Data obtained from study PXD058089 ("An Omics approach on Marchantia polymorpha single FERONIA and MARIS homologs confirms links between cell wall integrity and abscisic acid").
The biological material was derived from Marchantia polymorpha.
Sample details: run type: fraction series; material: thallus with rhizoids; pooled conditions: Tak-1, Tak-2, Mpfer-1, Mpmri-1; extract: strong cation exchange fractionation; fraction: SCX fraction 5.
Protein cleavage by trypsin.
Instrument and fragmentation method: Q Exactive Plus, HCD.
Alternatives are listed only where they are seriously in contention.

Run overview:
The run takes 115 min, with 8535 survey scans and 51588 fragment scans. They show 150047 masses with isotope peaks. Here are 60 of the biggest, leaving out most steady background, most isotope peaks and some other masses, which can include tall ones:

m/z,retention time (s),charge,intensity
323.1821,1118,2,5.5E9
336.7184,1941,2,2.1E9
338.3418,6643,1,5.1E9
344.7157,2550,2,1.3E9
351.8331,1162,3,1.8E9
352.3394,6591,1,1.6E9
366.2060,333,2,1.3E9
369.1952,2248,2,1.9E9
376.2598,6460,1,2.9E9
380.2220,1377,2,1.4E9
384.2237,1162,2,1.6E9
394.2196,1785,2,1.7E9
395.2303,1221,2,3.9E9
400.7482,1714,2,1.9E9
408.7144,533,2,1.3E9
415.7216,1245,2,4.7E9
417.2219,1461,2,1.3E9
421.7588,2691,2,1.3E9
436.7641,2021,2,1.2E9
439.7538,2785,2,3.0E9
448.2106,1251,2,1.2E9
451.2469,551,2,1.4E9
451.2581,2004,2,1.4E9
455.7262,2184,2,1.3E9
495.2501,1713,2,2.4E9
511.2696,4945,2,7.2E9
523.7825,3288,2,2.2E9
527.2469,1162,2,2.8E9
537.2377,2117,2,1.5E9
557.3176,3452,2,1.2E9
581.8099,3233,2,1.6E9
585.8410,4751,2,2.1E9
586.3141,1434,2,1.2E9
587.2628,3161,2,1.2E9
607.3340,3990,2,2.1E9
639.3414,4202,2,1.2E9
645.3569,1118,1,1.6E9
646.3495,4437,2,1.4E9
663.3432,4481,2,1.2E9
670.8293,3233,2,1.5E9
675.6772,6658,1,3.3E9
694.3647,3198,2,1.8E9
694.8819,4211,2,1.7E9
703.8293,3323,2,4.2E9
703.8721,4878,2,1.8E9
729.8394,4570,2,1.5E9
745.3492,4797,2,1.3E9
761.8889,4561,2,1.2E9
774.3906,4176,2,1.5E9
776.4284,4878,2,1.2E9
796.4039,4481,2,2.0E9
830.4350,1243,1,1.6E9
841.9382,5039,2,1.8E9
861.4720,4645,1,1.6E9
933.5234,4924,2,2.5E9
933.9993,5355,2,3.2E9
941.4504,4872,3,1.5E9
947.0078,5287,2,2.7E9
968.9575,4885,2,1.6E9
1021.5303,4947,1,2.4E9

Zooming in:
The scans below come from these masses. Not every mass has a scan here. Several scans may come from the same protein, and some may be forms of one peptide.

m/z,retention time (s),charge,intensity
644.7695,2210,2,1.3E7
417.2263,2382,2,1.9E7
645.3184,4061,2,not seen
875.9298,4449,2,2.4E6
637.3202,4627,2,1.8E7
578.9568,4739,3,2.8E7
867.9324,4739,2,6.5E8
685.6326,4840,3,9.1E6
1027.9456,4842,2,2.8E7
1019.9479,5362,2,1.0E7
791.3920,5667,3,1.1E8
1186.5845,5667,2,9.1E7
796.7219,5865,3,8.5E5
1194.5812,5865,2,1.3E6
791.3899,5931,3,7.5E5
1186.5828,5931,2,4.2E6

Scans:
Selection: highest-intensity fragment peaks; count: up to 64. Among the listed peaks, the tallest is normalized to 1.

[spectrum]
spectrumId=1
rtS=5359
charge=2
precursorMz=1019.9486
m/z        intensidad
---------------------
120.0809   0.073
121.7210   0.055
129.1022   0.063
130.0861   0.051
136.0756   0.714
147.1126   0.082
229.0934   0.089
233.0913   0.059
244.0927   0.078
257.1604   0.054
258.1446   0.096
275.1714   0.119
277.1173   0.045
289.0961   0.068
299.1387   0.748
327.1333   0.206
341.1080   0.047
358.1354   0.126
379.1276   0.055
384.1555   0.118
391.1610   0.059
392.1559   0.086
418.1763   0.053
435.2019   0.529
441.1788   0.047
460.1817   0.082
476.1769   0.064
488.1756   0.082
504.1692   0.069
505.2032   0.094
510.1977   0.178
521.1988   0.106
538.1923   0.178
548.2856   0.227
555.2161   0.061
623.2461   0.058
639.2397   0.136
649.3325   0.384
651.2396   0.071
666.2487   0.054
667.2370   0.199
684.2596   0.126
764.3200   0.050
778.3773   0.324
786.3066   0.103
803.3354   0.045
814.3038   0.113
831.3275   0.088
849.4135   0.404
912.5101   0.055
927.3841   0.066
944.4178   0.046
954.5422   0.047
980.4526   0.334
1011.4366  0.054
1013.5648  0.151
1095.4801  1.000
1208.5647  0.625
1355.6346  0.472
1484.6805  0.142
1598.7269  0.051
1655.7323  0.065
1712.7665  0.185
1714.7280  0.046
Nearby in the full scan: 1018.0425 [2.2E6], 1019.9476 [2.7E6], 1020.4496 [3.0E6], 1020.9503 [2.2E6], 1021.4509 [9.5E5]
Peak annotations: y1 +K at 147.1126; y2 +Q at 275.1714; y3 +C[Carbamidomethyl] at 435.2019; y4 +L at 548.2856; y5 +T at 649.3325; y6 +E at 778.3773; y7 +A at 849.4135; y8 +M at 980.4526; y9 +D at 1095.4801; y10 +I at 1208.5647; y11 +F at 1355.6346; y12 +E at 1484.6805; y13 +N at 1598.7269; y14 +G at 1655.7323; y15 +G at 1712.7665; b2 +YY at 327.1333; b3 +G at 384.1555; b4 +G at 441.1788; b5 +N at 555.2161; b6 +E at 684.2596; b7 +F at 831.3275; b8 +I at 944.4178; y1-H2O at 129.1022; y1-NH3 at 130.0861; y2-H2O at 257.1604; y2-NH3 at 258.1446; y3-NH3 at 418.1763; b5-NH3 at 538.1923; b6-H2O at 666.2487; b6-NH3 at 667.2370; b7-NH3 at 814.3038; b8-NH3 at 927.3841; a2 at 299.1387; a7 at 803.3354; precursor-NH3^2 at 1011.4366; int. GGN at 229.0934; int. NE at 244.0927; int. EF at 277.1173; int. C[Carbamidomethyl]Q at 289.0961; int. GGNE at 358.1354; int. NEF at 391.1610; int. YGGN at 392.1559; F immonium at 120.0809; Y immonium at 136.0756
Peptide matches: {"YYGGNEFIDMAETLC[Carbamidomethyl]QK": 0.99}
From: Serine hydroxymethyltransferase (AXG93_3384s1220, A0A176WEH5)

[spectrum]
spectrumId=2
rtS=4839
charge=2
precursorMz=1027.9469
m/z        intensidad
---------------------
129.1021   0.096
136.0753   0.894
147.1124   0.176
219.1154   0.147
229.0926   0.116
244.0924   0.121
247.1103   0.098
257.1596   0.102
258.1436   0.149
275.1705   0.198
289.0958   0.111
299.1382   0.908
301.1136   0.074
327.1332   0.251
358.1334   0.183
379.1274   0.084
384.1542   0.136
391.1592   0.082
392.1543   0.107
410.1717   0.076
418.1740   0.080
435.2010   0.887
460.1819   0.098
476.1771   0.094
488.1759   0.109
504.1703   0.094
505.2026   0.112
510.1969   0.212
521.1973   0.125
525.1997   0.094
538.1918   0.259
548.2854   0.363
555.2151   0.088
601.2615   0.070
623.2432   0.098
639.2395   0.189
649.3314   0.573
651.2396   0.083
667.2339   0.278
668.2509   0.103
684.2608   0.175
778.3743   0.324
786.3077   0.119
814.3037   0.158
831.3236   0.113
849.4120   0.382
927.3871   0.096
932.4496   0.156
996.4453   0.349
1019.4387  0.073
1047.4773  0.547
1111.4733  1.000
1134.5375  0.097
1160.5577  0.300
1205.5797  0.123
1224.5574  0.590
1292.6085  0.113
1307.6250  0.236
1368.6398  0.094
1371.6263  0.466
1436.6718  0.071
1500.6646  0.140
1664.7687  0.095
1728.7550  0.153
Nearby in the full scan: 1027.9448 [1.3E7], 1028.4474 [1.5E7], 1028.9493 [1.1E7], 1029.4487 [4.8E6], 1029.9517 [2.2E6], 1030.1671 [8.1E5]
Relative to scan 1, this peptide measures about 16.00 Da heavier. The peaks in common include scan 1's b7, y1, y2, y3, y4, y5, y6 and y7. Shifted by that mass: scan 1's y8 to 996.4453, y9 to 1111.4733, y10 to 1224.5574, y11 to 1371.6263, y12 to 1500.6646.
Peak annotations: y1 +K at 147.1124; y2 +Q at 275.1705; y3 +C[Carbamidomethyl] at 435.2010; y4 +L at 548.2854; y5 +T at 649.3314; y6 +E at 778.3743; y7 +A at 849.4120; y8 +M[Oxidation] at 996.4453; y9 +D at 1111.4733; y10 +I at 1224.5574; y11 +F at 1371.6263; y12 +E at 1500.6646; y15 +GGN at 1728.7550; b2 +YY at 327.1332; b3 +G at 384.1542; b5 +GN at 555.2151; b6 +E at 684.2608; b7 +F at 831.3236; y1-H2O at 129.1021; y2-H2O at 257.1596; y2-NH3 at 258.1436; y3-NH3 at 418.1740; y8-CH4SO at 932.4496; y9-CH4SO at 1047.4773; y10-CH4SO at 1160.5577; y11-CH4SO at 1307.6250; y12-CH4SO at 1436.6718; b5-NH3 at 538.1918; b6-NH3 at 667.2339; b7-NH3 at 814.3037; b8-NH3 at 927.3871; a2 at 299.1382; precursor-NH3^2 at 1019.4387; int. GGN at 229.0926; int. NE at 244.0924; int. C[Carbamidomethyl]Q at 289.0958; int. GNE at 301.1136; int. GGNE at 358.1334; int. NEF at 391.1592; int. YGGN at 392.1543; Y immonium at 136.0753
Peptide matches: {"YYGGNEFIDM[Oxidation]AETLC[Carbamidomethyl]QK": 0.99}
From: Serine hydroxymethyltransferase (AXG93_3384s1220, A0A176WEH5)
Likely also present: M[Oxidation]VYDYYASGAEDQWTLK (2+, m/z 1028.45): b2 at 247.1103; b3 at 410.1717; b4 at 525.1997; y10 at 1134.5375; y11 at 1205.5797; y12 at 1368.6398

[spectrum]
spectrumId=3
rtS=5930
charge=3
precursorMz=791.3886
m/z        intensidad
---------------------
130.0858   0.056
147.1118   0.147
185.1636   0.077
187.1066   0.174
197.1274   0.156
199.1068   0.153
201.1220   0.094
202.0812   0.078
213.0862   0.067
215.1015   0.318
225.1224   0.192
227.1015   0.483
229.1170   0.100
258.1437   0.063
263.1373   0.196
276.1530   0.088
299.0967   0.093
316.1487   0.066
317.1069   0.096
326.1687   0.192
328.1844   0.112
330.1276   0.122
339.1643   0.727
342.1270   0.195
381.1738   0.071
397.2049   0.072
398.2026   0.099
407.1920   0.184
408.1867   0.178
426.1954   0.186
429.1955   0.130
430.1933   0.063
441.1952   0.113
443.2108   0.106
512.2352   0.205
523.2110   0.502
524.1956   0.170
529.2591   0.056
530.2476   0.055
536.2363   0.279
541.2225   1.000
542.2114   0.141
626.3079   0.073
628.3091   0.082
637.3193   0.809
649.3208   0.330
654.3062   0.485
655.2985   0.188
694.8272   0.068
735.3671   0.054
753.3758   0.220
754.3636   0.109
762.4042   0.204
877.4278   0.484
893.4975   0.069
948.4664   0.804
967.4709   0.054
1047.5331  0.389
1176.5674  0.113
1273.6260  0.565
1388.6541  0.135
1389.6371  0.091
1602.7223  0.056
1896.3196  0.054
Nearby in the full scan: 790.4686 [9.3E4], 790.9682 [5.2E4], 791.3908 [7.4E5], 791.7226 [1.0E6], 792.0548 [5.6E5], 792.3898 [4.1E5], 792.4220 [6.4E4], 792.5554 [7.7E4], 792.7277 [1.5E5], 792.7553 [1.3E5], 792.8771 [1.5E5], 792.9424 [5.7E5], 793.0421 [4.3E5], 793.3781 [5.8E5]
Peak annotations: y1 +K at 147.1118; y2 +E at 276.1530; y3 +M at 407.1920; y4 +E at 536.2363; y5 +I at 649.3208; y6 +I at 762.4042; y7 +D at 877.4278; y8 +A at 948.4664; y9 +V at 1047.5331; y10 +E at 1176.5674; y11 +P at 1273.6260; y11^2 at 637.3193; y12 +D at 1388.6541; y12^2 at 694.8272; y1-NH3 at 130.0858; y2-H2O at 258.1437; y11-H2O^2 at 628.3091; y13-H2O^2 at 735.3671; b2-NH3 at 225.1224; b3-NH3 at 339.1643; b4-NH3 at 426.1954; b5-NH3 at 541.2225; b6-NH3 at 654.3062; b7-NH3 at 753.3758; b9-NH3 at 967.4709; int. VD-CO at 187.1066; int. PE-CO at 199.1068; int. DL-CO at 201.1220; int. NS at 202.0812; int. DP at 213.0862; int. VD at 215.1015; int. PE at 227.1015; int. DL at 229.1170; int. NSD-H2O at 299.0967; int. SDL at 316.1487; int. NSD at 317.1069; int. PEV at 326.1687; int. DLV at 328.1844; int. DVD at 330.1276; int. DPE at 342.1270; int. PEVA at 397.2049; int. VDVD at 429.1955; int. LNSD at 430.1933; int. VDPE at 441.1952; int. DLVD at 443.2108; int. PEVAD at 512.2352
Peptide matches: {"QLNSDLVDVDPEVADIIEMEK": 0.99}
From: Serine hydroxymethyltransferase (AXG93_3384s1220, A0A176WEH5)

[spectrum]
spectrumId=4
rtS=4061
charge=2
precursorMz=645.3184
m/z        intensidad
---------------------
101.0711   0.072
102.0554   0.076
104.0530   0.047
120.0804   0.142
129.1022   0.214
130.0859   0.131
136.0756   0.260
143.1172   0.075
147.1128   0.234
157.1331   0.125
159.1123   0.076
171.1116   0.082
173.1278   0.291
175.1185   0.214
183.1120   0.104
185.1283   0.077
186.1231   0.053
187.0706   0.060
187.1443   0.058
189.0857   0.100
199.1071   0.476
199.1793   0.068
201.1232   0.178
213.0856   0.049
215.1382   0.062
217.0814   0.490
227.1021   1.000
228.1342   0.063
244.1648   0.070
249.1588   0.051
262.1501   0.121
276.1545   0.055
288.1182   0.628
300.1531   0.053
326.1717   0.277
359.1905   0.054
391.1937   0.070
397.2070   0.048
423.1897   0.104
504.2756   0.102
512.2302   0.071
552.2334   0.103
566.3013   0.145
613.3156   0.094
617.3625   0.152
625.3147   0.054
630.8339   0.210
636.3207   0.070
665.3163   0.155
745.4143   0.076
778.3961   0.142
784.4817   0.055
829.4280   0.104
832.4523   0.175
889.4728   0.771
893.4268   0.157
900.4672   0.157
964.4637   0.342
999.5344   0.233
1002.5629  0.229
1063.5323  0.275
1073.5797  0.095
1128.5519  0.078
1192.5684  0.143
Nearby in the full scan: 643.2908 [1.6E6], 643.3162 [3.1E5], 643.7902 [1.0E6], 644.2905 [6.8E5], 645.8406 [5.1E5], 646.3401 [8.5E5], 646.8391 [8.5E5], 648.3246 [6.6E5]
Peak annotations: y1 +K at 147.1128; y2 +E at 276.1545; y3 +M[Oxidation] at 423.1897; y4 +E at 552.2334; y5 +I at 665.3163; y6 +I at 778.3961; y7 +D at 893.4268; y8 +A at 964.4637; y9 +V at 1063.5323; y10 +E at 1192.5684; b2 +PE at 227.1021; b3 +V at 326.1717; b4 +A at 397.2070; b5 +D at 512.2302; b6 +I at 625.3147; y1-H2O at 129.1022; y1-NH3 at 130.0859; y3-CH4SO at 359.1905; y7-CH4SO at 829.4280; y8-CH4SO at 900.4672; y9-CH4SO at 999.5344; a2 at 199.1071; precursor-CH4SO^2 at 613.3156; int. EVA at 300.1531; E immonium at 102.0554; M immonium at 104.0530
Peptide matches: {"PEVADIIEM[Oxidation]EK": 0.99}
From: Serine hydroxymethyltransferase (AXG93_3384s1220, A0A176WEH5)

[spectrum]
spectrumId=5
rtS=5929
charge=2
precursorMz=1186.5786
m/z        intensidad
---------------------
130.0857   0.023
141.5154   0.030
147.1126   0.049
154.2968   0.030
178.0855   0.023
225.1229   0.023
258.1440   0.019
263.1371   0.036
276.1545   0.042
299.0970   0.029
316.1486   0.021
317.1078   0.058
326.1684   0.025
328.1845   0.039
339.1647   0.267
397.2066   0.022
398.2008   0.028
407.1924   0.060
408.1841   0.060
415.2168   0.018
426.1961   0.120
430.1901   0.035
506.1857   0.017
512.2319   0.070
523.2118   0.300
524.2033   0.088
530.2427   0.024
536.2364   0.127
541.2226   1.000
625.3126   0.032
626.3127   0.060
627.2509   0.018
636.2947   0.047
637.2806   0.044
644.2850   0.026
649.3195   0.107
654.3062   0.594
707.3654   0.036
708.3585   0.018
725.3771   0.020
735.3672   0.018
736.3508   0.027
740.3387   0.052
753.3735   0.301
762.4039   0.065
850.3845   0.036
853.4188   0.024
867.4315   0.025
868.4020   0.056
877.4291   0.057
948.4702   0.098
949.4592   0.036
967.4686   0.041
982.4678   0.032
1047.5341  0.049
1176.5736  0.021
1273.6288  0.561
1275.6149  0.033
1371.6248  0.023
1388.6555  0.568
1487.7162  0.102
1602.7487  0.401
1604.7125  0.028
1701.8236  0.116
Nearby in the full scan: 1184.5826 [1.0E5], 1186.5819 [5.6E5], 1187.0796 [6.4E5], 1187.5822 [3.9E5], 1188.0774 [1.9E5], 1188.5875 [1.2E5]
Same neutral mass as scan 3, at another charge and at about the same time. Shared peaks include scan 3's y5, y6, y7, y8, y9, y10, y11 and y12.
Peak annotations: y1 +K at 147.1126; y2 +E at 276.1545; y3 +M at 407.1924; y4 +E at 536.2364; y5 +I at 649.3195; y6 +I at 762.4039; y7 +D at 877.4291; y8 +A at 948.4702; y9 +V at 1047.5341; y10 +E at 1176.5736; y11 +P at 1273.6288; y12 +D at 1388.6555; y13 +V at 1487.7162; y14 +D at 1602.7487; y15 +V at 1701.8236; y1-NH3 at 130.0857; y2-H2O at 258.1440; y12-NH3 at 1371.6248; y13-H2O^2 at 735.3672; b2-NH3 at 225.1229; b3-NH3 at 339.1647; b4-NH3 at 426.1961; b5-NH3 at 541.2226; b6-NH3 at 654.3062; b7-NH3 at 753.3735; b8-NH3 at 868.4020; b9-NH3 at 967.4686; int. NSD-H2O at 299.0970; int. SDL at 316.1486; int. NSD at 317.1078; int. PEV at 326.1684; int. DLV at 328.1845; int. PEVA at 397.2066; int. SDLV at 415.2168; int. LNSD at 430.1901; int. PEVAD at 512.2319; int. PEVADI at 625.3126
Peptide matches: {"QLNSDLVDVDPEVADIIEMEK": 0.99}
From: Serine hydroxymethyltransferase (AXG93_3384s1220, A0A176WEH5)

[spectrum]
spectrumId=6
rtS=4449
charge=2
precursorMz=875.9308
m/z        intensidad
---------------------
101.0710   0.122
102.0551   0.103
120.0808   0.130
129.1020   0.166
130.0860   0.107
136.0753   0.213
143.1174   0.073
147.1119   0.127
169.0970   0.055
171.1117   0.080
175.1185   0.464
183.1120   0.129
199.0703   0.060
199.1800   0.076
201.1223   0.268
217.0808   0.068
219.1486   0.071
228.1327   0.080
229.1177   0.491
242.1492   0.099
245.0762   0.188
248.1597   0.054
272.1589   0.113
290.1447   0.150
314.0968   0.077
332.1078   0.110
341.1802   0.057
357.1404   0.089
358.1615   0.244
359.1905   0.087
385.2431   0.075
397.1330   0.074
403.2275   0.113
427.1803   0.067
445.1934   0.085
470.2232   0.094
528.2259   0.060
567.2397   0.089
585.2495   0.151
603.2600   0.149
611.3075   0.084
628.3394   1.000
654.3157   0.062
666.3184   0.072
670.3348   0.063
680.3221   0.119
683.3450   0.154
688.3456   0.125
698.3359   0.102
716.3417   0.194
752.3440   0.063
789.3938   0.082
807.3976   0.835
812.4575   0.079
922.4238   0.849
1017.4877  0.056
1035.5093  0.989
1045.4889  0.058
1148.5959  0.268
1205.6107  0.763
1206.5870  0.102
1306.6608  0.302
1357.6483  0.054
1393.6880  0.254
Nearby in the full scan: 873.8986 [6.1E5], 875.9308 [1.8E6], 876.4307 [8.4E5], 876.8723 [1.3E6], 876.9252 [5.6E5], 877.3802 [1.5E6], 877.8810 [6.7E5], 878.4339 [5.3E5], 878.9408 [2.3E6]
Peak annotations: no ion series assigned
Peptide matches: not identified

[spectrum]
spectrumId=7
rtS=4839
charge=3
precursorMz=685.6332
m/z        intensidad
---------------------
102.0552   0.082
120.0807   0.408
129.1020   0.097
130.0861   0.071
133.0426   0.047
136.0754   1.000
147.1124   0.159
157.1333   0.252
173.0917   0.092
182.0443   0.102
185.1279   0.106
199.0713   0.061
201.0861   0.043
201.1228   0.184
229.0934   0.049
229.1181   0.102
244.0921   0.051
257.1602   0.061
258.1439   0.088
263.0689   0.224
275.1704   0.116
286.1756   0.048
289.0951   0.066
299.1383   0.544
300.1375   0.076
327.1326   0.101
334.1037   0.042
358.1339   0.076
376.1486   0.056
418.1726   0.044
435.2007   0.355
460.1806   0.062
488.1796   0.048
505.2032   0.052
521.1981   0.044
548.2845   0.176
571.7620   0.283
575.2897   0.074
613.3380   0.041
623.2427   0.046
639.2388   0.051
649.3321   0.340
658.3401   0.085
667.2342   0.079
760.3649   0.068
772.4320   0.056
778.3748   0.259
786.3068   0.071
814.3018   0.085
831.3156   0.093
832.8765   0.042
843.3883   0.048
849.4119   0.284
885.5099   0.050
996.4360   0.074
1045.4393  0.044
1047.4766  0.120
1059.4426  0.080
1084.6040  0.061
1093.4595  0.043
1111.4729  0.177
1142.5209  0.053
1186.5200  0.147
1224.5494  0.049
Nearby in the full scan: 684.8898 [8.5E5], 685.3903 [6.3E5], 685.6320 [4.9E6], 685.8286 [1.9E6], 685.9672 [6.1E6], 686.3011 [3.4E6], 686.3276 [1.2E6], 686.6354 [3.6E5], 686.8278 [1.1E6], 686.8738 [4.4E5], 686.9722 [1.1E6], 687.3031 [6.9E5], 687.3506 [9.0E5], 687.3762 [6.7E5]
Same neutral mass as scan 2, in a different charge state and at about the same time. Shared peaks include scan 2's y2, y3, y4, y5, y6, y7, y9 and y10.
Peak annotations: y1 +K at 147.1124; y2 +Q at 275.1704; y3 +C[Carbamidomethyl] at 435.2007; y4 +L at 548.2845; y5 +T at 649.3321; y6 +E at 778.3748; y7 +A at 849.4119; y9 +DM[Oxidation] at 1111.4729; y10 +I at 1224.5494; b2 +YY at 327.1326; b9 at 1059.4426; y1-H2O at 129.1020; y1-NH3 at 130.0861; y2-H2O at 257.1602; y2-NH3 at 258.1439; y3-NH3 at 418.1726; y6-H2O at 760.3649; y9-CH4SO at 1047.4766; y9-H2O at 1093.4595; b6-NH3 at 667.2342; b7-NH3 at 814.3018; a2 at 299.1383; int. AE-CO at 173.0917; int. AE at 201.0861; int. ID-CO at 201.1228; int. GGN at 229.0934; int. ID at 229.1181; int. NE at 244.0921; int. DM[Oxidation] at 263.0689; int. C[Carbamidomethyl]Q at 289.0951; int. DM[Oxidation]A at 334.1037; int. GGNE at 358.1339; E immonium at 102.0552; F immonium at 120.0807; C(cam) immonium at 133.0426; Y immonium at 136.0754
Peptide matches: {"YYGGNEFIDM[Oxidation]AETLC[Carbamidomethyl]QK": 0.99}
From: Serine hydroxymethyltransferase (AXG93_3384s1220, A0A176WEH5)

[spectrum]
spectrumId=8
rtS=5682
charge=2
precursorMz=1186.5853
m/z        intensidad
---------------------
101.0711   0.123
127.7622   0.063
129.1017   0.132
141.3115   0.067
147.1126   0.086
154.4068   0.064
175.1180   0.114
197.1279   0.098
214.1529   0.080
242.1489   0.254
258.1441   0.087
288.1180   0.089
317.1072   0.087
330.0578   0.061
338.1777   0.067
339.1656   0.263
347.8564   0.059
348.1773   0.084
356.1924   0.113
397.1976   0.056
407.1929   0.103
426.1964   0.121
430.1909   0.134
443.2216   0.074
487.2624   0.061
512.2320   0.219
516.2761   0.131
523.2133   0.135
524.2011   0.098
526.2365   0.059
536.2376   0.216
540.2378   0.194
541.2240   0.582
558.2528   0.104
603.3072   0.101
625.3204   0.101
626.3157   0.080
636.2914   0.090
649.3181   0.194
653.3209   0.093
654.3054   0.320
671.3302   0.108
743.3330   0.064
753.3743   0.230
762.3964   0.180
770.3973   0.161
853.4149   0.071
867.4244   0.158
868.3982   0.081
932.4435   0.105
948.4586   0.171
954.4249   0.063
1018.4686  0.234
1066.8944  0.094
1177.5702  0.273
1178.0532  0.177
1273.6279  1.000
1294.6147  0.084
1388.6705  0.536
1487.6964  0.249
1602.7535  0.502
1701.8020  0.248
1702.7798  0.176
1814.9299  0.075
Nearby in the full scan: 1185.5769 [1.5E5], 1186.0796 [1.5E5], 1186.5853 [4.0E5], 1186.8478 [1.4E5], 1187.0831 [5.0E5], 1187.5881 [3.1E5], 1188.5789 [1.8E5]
The same neutral mass as scan 3, in a different charge state, but 4 min earlier. The peaks in common include scan 3's y1, y3, y4, y5, y6, y8, y11 and y12.
Peak annotations: y1 +K at 147.1126; y3 +ME at 407.1929; y4 +E at 536.2376; y5 +I at 649.3181; y6 +I at 762.3964; y8 +AD at 948.4586; y11 +PEV at 1273.6279; y12 +D at 1388.6705; y13 +V at 1487.6964; y14 +D at 1602.7535; y15 +V at 1701.8020; y16 +L at 1814.9299; b2 +QL at 242.1489; b3 +N at 356.1924; b4 +S at 443.2216; b5 +D at 558.2528; b6 +L at 671.3302; b7 +V at 770.3973; y1-H2O at 129.1017; y2-H2O at 258.1441; b3-H2O at 338.1777; b3-NH3 at 339.1656; b4-NH3 at 426.1964; b5-H2O at 540.2378; b5-NH3 at 541.2240; b6-H2O at 653.3209; b6-NH3 at 654.3054; b7-NH3 at 753.3743; b8-H2O at 867.4244; b8-NH3 at 868.3982; a1 at 101.0711; a2 at 214.1529; precursor-H2O^2 at 1177.5702; precursor-NH3^2 at 1178.0532; int. NSD at 317.1072; int. LNSD at 430.1909; int. PEVAD at 512.2320; int. PEVADI at 625.3204
Peptide matches: {"QLNSDLVDVDPEVADIIEMEK": 0.99}
From: Serine hydroxymethyltransferase (AXG93_3384s1220, A0A176WEH5)

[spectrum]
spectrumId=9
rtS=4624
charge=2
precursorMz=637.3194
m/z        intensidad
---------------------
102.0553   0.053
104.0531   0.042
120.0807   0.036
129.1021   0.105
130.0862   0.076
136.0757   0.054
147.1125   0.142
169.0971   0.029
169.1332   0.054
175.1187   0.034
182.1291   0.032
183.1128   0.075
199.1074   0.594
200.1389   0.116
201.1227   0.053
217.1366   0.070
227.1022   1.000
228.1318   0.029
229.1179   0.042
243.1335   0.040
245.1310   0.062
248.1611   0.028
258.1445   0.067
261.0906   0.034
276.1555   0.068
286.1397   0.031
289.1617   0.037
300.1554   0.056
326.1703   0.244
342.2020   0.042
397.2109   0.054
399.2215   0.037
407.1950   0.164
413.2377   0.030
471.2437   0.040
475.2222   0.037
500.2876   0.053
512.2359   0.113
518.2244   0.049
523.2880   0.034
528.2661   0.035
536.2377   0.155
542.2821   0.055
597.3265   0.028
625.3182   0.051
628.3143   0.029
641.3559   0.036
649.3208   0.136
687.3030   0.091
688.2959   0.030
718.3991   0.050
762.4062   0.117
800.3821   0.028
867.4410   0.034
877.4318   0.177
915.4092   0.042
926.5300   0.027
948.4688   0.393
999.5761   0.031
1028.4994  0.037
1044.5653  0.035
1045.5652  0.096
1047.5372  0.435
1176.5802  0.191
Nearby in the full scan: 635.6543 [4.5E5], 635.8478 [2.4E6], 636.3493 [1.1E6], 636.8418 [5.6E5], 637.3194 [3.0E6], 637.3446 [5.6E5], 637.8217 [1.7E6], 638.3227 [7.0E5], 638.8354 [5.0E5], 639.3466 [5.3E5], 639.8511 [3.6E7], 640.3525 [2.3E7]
Against scan 4, the neutral mass is about 16.00 Da lighter. Recurring here: that scan's b2, b3, b4, b5, b6, y1 and y2. Moved by the same mass: scan 4's y3 to 407.1950, y4 to 536.2377, y5 to 649.3208, y6 to 762.4062, y7 to 877.4318.
Peak annotations: y1 +K at 147.1125; y2 +E at 276.1555; y3 +M at 407.1950; y4 +E at 536.2377; y5 +I at 649.3208; y6 +I at 762.4062; y7 +D at 877.4318; y8 +A at 948.4688; y9 +V at 1047.5372; y10 +E at 1176.5802; b2 +PE at 227.1022; b3 +V at 326.1703; b4 +A at 397.2109; b5 +D at 512.2359; b6 +I at 625.3182; b8 +IE at 867.4410; y1-H2O at 129.1021; y1-NH3 at 130.0862; y2-H2O at 258.1445; y4-H2O at 518.2244; a2 at 199.1074; a6 at 597.3265; precursor-H2O^2 at 628.3143; int. EV-CO at 201.1227; int. EV at 229.1179; int. IE at 243.1335; int. EM at 261.0906; int. VAD at 286.1397; int. EVA at 300.1554; int. DII at 342.2020; int. VADI at 399.2215; int. ADII at 413.2377; int. DIIE at 471.2437; E immonium at 102.0553; M immonium at 104.0531
Peptide matches: {"PEVADIIEMEK": 0.99}
From: Serine hydroxymethyltransferase (AXG93_3384s1220, A0A176WEH5)

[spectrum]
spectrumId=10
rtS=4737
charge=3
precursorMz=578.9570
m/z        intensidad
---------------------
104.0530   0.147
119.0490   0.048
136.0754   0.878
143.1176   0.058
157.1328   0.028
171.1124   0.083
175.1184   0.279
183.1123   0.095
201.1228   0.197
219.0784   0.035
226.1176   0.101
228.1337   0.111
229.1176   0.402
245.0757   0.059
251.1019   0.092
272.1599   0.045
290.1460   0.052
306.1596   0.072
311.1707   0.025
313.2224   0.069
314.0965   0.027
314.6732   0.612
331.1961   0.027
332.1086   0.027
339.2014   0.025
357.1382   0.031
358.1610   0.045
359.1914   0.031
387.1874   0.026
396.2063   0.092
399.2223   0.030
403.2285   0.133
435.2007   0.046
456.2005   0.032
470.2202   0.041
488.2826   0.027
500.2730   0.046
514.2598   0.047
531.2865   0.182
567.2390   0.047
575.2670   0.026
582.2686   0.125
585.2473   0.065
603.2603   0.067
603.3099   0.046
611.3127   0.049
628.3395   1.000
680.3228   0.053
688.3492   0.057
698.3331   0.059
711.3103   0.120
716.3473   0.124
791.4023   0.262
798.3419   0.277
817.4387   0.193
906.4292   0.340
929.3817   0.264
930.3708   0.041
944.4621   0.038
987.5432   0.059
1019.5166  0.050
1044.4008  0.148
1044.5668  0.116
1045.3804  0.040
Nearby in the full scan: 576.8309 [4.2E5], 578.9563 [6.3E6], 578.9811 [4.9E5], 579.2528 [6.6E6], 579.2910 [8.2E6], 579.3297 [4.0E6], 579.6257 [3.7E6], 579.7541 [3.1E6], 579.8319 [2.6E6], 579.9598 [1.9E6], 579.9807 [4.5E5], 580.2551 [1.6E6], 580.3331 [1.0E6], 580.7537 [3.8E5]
Peak annotations: y1 +R at 175.1184; y2 +D at 290.1460; y3 +I at 403.2285; y4 +Q at 531.2865; y5 +P at 628.3395; y5^2 at 314.6732; y6 +Y at 791.4023; y6^2 at 396.2063; y7 +D at 906.4292; y8 +I at 1019.5166; b2 +LD at 229.1176; b3 +E at 358.1610; b6 +STG at 603.2603; b7 +L at 716.3473; b9 +ID at 944.4621; y4-NH3 at 514.2598; y5-NH3 at 611.3127; y5-NH3^2 at 306.1596; b6-H2O at 585.2473; b7-H2O at 698.3331; a2 at 201.1228; a6 at 575.2670; a7 at 688.3492; int. PQ at 226.1176; int. DE at 245.0757; int. TGL at 272.1599; int. DES-H2O at 314.0965; int. DES at 332.1086; int. PQI at 339.2014; int. STGL at 359.1914; int. GLID at 399.2223; Y immonium at 136.0754
Peptide matches: {"LDESTGLIDYPQIDR": 0.99}
From: Serine hydroxymethyltransferase (AXG93_3384s1220, A0A176WEH5)
Likely also present: IGGLTLDELAR (2+, m/z 579.33): b2 at 171.1124; b3 at 228.1337; y4 at 488.2826; y5 at 603.3099; y7 at 817.4387; y9 at 987.5432; y10 at 1044.5668

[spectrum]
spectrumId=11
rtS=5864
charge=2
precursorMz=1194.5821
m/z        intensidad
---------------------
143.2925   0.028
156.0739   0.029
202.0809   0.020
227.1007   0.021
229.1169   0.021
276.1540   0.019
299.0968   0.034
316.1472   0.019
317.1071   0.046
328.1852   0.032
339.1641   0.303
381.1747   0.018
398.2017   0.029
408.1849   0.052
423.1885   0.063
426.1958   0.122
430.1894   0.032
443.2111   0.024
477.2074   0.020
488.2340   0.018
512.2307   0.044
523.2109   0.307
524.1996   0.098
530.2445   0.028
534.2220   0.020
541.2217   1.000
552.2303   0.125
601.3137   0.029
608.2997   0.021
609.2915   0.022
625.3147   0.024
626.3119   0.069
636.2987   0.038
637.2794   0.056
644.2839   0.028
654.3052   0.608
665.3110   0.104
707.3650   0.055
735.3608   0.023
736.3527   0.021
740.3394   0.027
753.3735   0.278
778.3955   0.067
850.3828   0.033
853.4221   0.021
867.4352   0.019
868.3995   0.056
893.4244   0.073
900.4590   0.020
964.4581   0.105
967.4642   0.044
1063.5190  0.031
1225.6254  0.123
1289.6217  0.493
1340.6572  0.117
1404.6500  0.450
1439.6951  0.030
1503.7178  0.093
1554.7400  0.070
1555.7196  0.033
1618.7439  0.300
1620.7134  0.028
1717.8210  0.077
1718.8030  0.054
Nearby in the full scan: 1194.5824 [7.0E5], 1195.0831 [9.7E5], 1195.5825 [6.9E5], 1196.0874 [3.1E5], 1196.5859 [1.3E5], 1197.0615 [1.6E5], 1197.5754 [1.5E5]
Compared with scan 8, the neutral mass is about 15.99 Da heavier. Shifted by that mass: scan 8's y3 to 423.1885, y4 to 552.2303, y5 to 665.3110, y6 to 778.3955, y8 to 964.4581.
Peak annotations: y2 +EK at 276.1540; y3 +M[Oxidation] at 423.1885; y4 +E at 552.2303; y5 +I at 665.3110; y6 +I at 778.3955; y7 +D at 893.4244; y8 +A at 964.4581; y9 +V at 1063.5190; y11 +PE at 1289.6217; y12 +D at 1404.6500; y13 +V at 1503.7178; y14 +D at 1618.7439; y15 +V at 1717.8210; y4-CH4SO at 488.2340; y4-H2O at 534.2220; y5-CH4SO at 601.3137; y8-CH4SO at 900.4590; y11-CH4SO at 1225.6254; y12-CH4SO at 1340.6572; y14-CH4SO at 1554.7400; b3-NH3 at 339.1641; b4-NH3 at 426.1958; b5-NH3 at 541.2217; b6-NH3 at 654.3052; b7-NH3 at 753.3735; b8-NH3 at 868.3995; b9-NH3 at 967.4642; int. NS at 202.0809; int. PE at 227.1007; int. DL at 229.1169; int. NSD-H2O at 299.0968; int. SDL at 316.1472; int. NSD at 317.1071; int. DLV at 328.1852; int. LNSD at 430.1894; int. DLVD at 443.2111; int. PEVAD at 512.2307; int. PEVADI at 625.3147
Peptide matches: {"QLNSDLVDVDPEVADIIEM[Oxidation]EK": 0.99}
From: Serine hydroxymethyltransferase (AXG93_3384s1220, A0A176WEH5)

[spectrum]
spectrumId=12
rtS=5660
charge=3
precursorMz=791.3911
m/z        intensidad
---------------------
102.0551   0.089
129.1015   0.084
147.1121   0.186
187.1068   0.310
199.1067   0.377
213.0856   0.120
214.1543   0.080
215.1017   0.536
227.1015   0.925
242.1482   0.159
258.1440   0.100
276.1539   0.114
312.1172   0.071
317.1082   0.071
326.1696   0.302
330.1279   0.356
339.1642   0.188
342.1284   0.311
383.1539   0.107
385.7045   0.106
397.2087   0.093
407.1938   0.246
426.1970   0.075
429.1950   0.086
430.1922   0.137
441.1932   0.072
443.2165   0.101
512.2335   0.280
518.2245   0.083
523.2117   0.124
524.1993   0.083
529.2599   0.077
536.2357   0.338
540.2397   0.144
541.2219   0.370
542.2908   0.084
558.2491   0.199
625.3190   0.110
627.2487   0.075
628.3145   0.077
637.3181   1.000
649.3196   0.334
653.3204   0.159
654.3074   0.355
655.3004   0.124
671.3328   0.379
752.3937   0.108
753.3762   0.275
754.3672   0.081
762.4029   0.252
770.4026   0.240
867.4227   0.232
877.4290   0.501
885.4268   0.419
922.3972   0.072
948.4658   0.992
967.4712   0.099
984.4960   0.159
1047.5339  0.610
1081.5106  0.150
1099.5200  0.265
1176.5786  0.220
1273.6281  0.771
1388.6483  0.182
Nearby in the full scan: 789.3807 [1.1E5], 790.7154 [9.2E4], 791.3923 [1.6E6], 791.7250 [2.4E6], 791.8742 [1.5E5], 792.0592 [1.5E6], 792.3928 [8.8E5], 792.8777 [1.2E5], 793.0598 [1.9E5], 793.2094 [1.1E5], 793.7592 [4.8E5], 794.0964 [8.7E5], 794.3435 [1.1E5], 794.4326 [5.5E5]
The same neutral mass as scan 8, in a different charge state and at about the same time. Recurring here: that scan's y1, y3, y4, y5, y6, y8, y11 and y12.
Peak annotations: y1 +K at 147.1121; y2 +E at 276.1539; y3 +M at 407.1938; y4 +E at 536.2357; y5 +I at 649.3196; y6 +I at 762.4029; y7 +D at 877.4290; y8 +A at 948.4658; y9 +V at 1047.5339; y10 +E at 1176.5786; y11 +P at 1273.6281; y11^2 at 637.3181; y12 +D at 1388.6483; b2 +QL at 242.1482; b5 +NSD at 558.2491; b6 +L at 671.3328; b7 +V at 770.4026; b8 +D at 885.4268; b9 +V at 984.4960; b10 +D at 1099.5200; y1-H2O at 129.1015; y2-H2O at 258.1440; y4-H2O at 518.2245; y11-H2O^2 at 628.3145; b3-NH3 at 339.1642; b4-NH3 at 426.1970; b5-H2O at 540.2397; b5-NH3 at 541.2219; b6-H2O at 653.3204; b6-NH3 at 654.3074; b7-H2O at 752.3937; b7-NH3 at 753.3762; b8-H2O at 867.4227; b9-NH3 at 967.4712; b10-H2O at 1081.5106; a2 at 214.1543; int. VD-CO at 187.1068; int. PE-CO at 199.1067; int. DP at 213.0856; int. VD at 215.1017; int. PE at 227.1015; int. NSD at 317.1082; int. PEV at 326.1696; int. DVD at 330.1279; int. DPE at 342.1284; int. PEVA at 397.2087; int. VDVD at 429.1950; int. LNSD at 430.1922; int. VDPE at 441.1932; int. PEVAD at 512.2335; int. PEVADI at 625.3190; E immonium at 102.0551
Peptide matches: {"QLNSDLVDVDPEVADIIEMEK": 0.99}
From: Serine hydroxymethyltransferase (AXG93_3384s1220, A0A176WEH5)

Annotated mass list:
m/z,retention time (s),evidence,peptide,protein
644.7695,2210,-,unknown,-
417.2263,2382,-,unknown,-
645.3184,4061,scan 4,PEVADIIEM[Oxidation]EK,Serine hydroxymethyltransferase (A0A176WEH5)
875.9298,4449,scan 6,unknown,-
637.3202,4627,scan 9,PEVADIIEMEK,Serine hydroxymethyltransferase (A0A176WEH5)
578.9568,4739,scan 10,LDESTGLIDYPQIDR,Serine hydroxymethyltransferase (A0A176WEH5)
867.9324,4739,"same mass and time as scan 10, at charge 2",LDESTGLIDYPQIDR,Serine hydroxymethyltransferase (A0A176WEH5)
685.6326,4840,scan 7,YYGGNEFIDM[Oxidation]AETLC[Carbamidomethyl]QK,Serine hydroxymethyltransferase (A0A176WEH5)
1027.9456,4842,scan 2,YYGGNEFIDM[Oxidation]AETLC[Carbamidomethyl]QK,Serine hydroxymethyltransferase (A0A176WEH5)
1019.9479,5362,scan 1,YYGGNEFIDMAETLC[Carbamidomethyl]QK,Serine hydroxymethyltransferase (A0A176WEH5)
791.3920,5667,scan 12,QLNSDLVDVDPEVADIIEMEK,Serine hydroxymethyltransferase (A0A176WEH5)
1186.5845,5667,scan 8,QLNSDLVDVDPEVADIIEMEK,Serine hydroxymethyltransferase (A0A176WEH5)
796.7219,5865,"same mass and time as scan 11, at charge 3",QLNSDLVDVDPEVADIIEM[Oxidation]EK,Serine hydroxymethyltransferase (A0A176WEH5)
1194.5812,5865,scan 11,QLNSDLVDVDPEVADIIEM[Oxidation]EK,Serine hydroxymethyltransferase (A0A176WEH5)
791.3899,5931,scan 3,QLNSDLVDVDPEVADIIEMEK,Serine hydroxymethyltransferase (A0A176WEH5)
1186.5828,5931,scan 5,QLNSDLVDVDPEVADIIEMEK,Serine hydroxymethyltransferase (A0A176WEH5)

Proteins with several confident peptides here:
- Scans 1, 2, 3, 4, 5, 7, 8, 9, 10, 11 and 12: 4 peptides of Serine hydroxymethyltransferase (AXG93_3384s1220, A0A176WEH5). These scans cover residues 57-77, 118-134 and 210-224 of its 524 residues.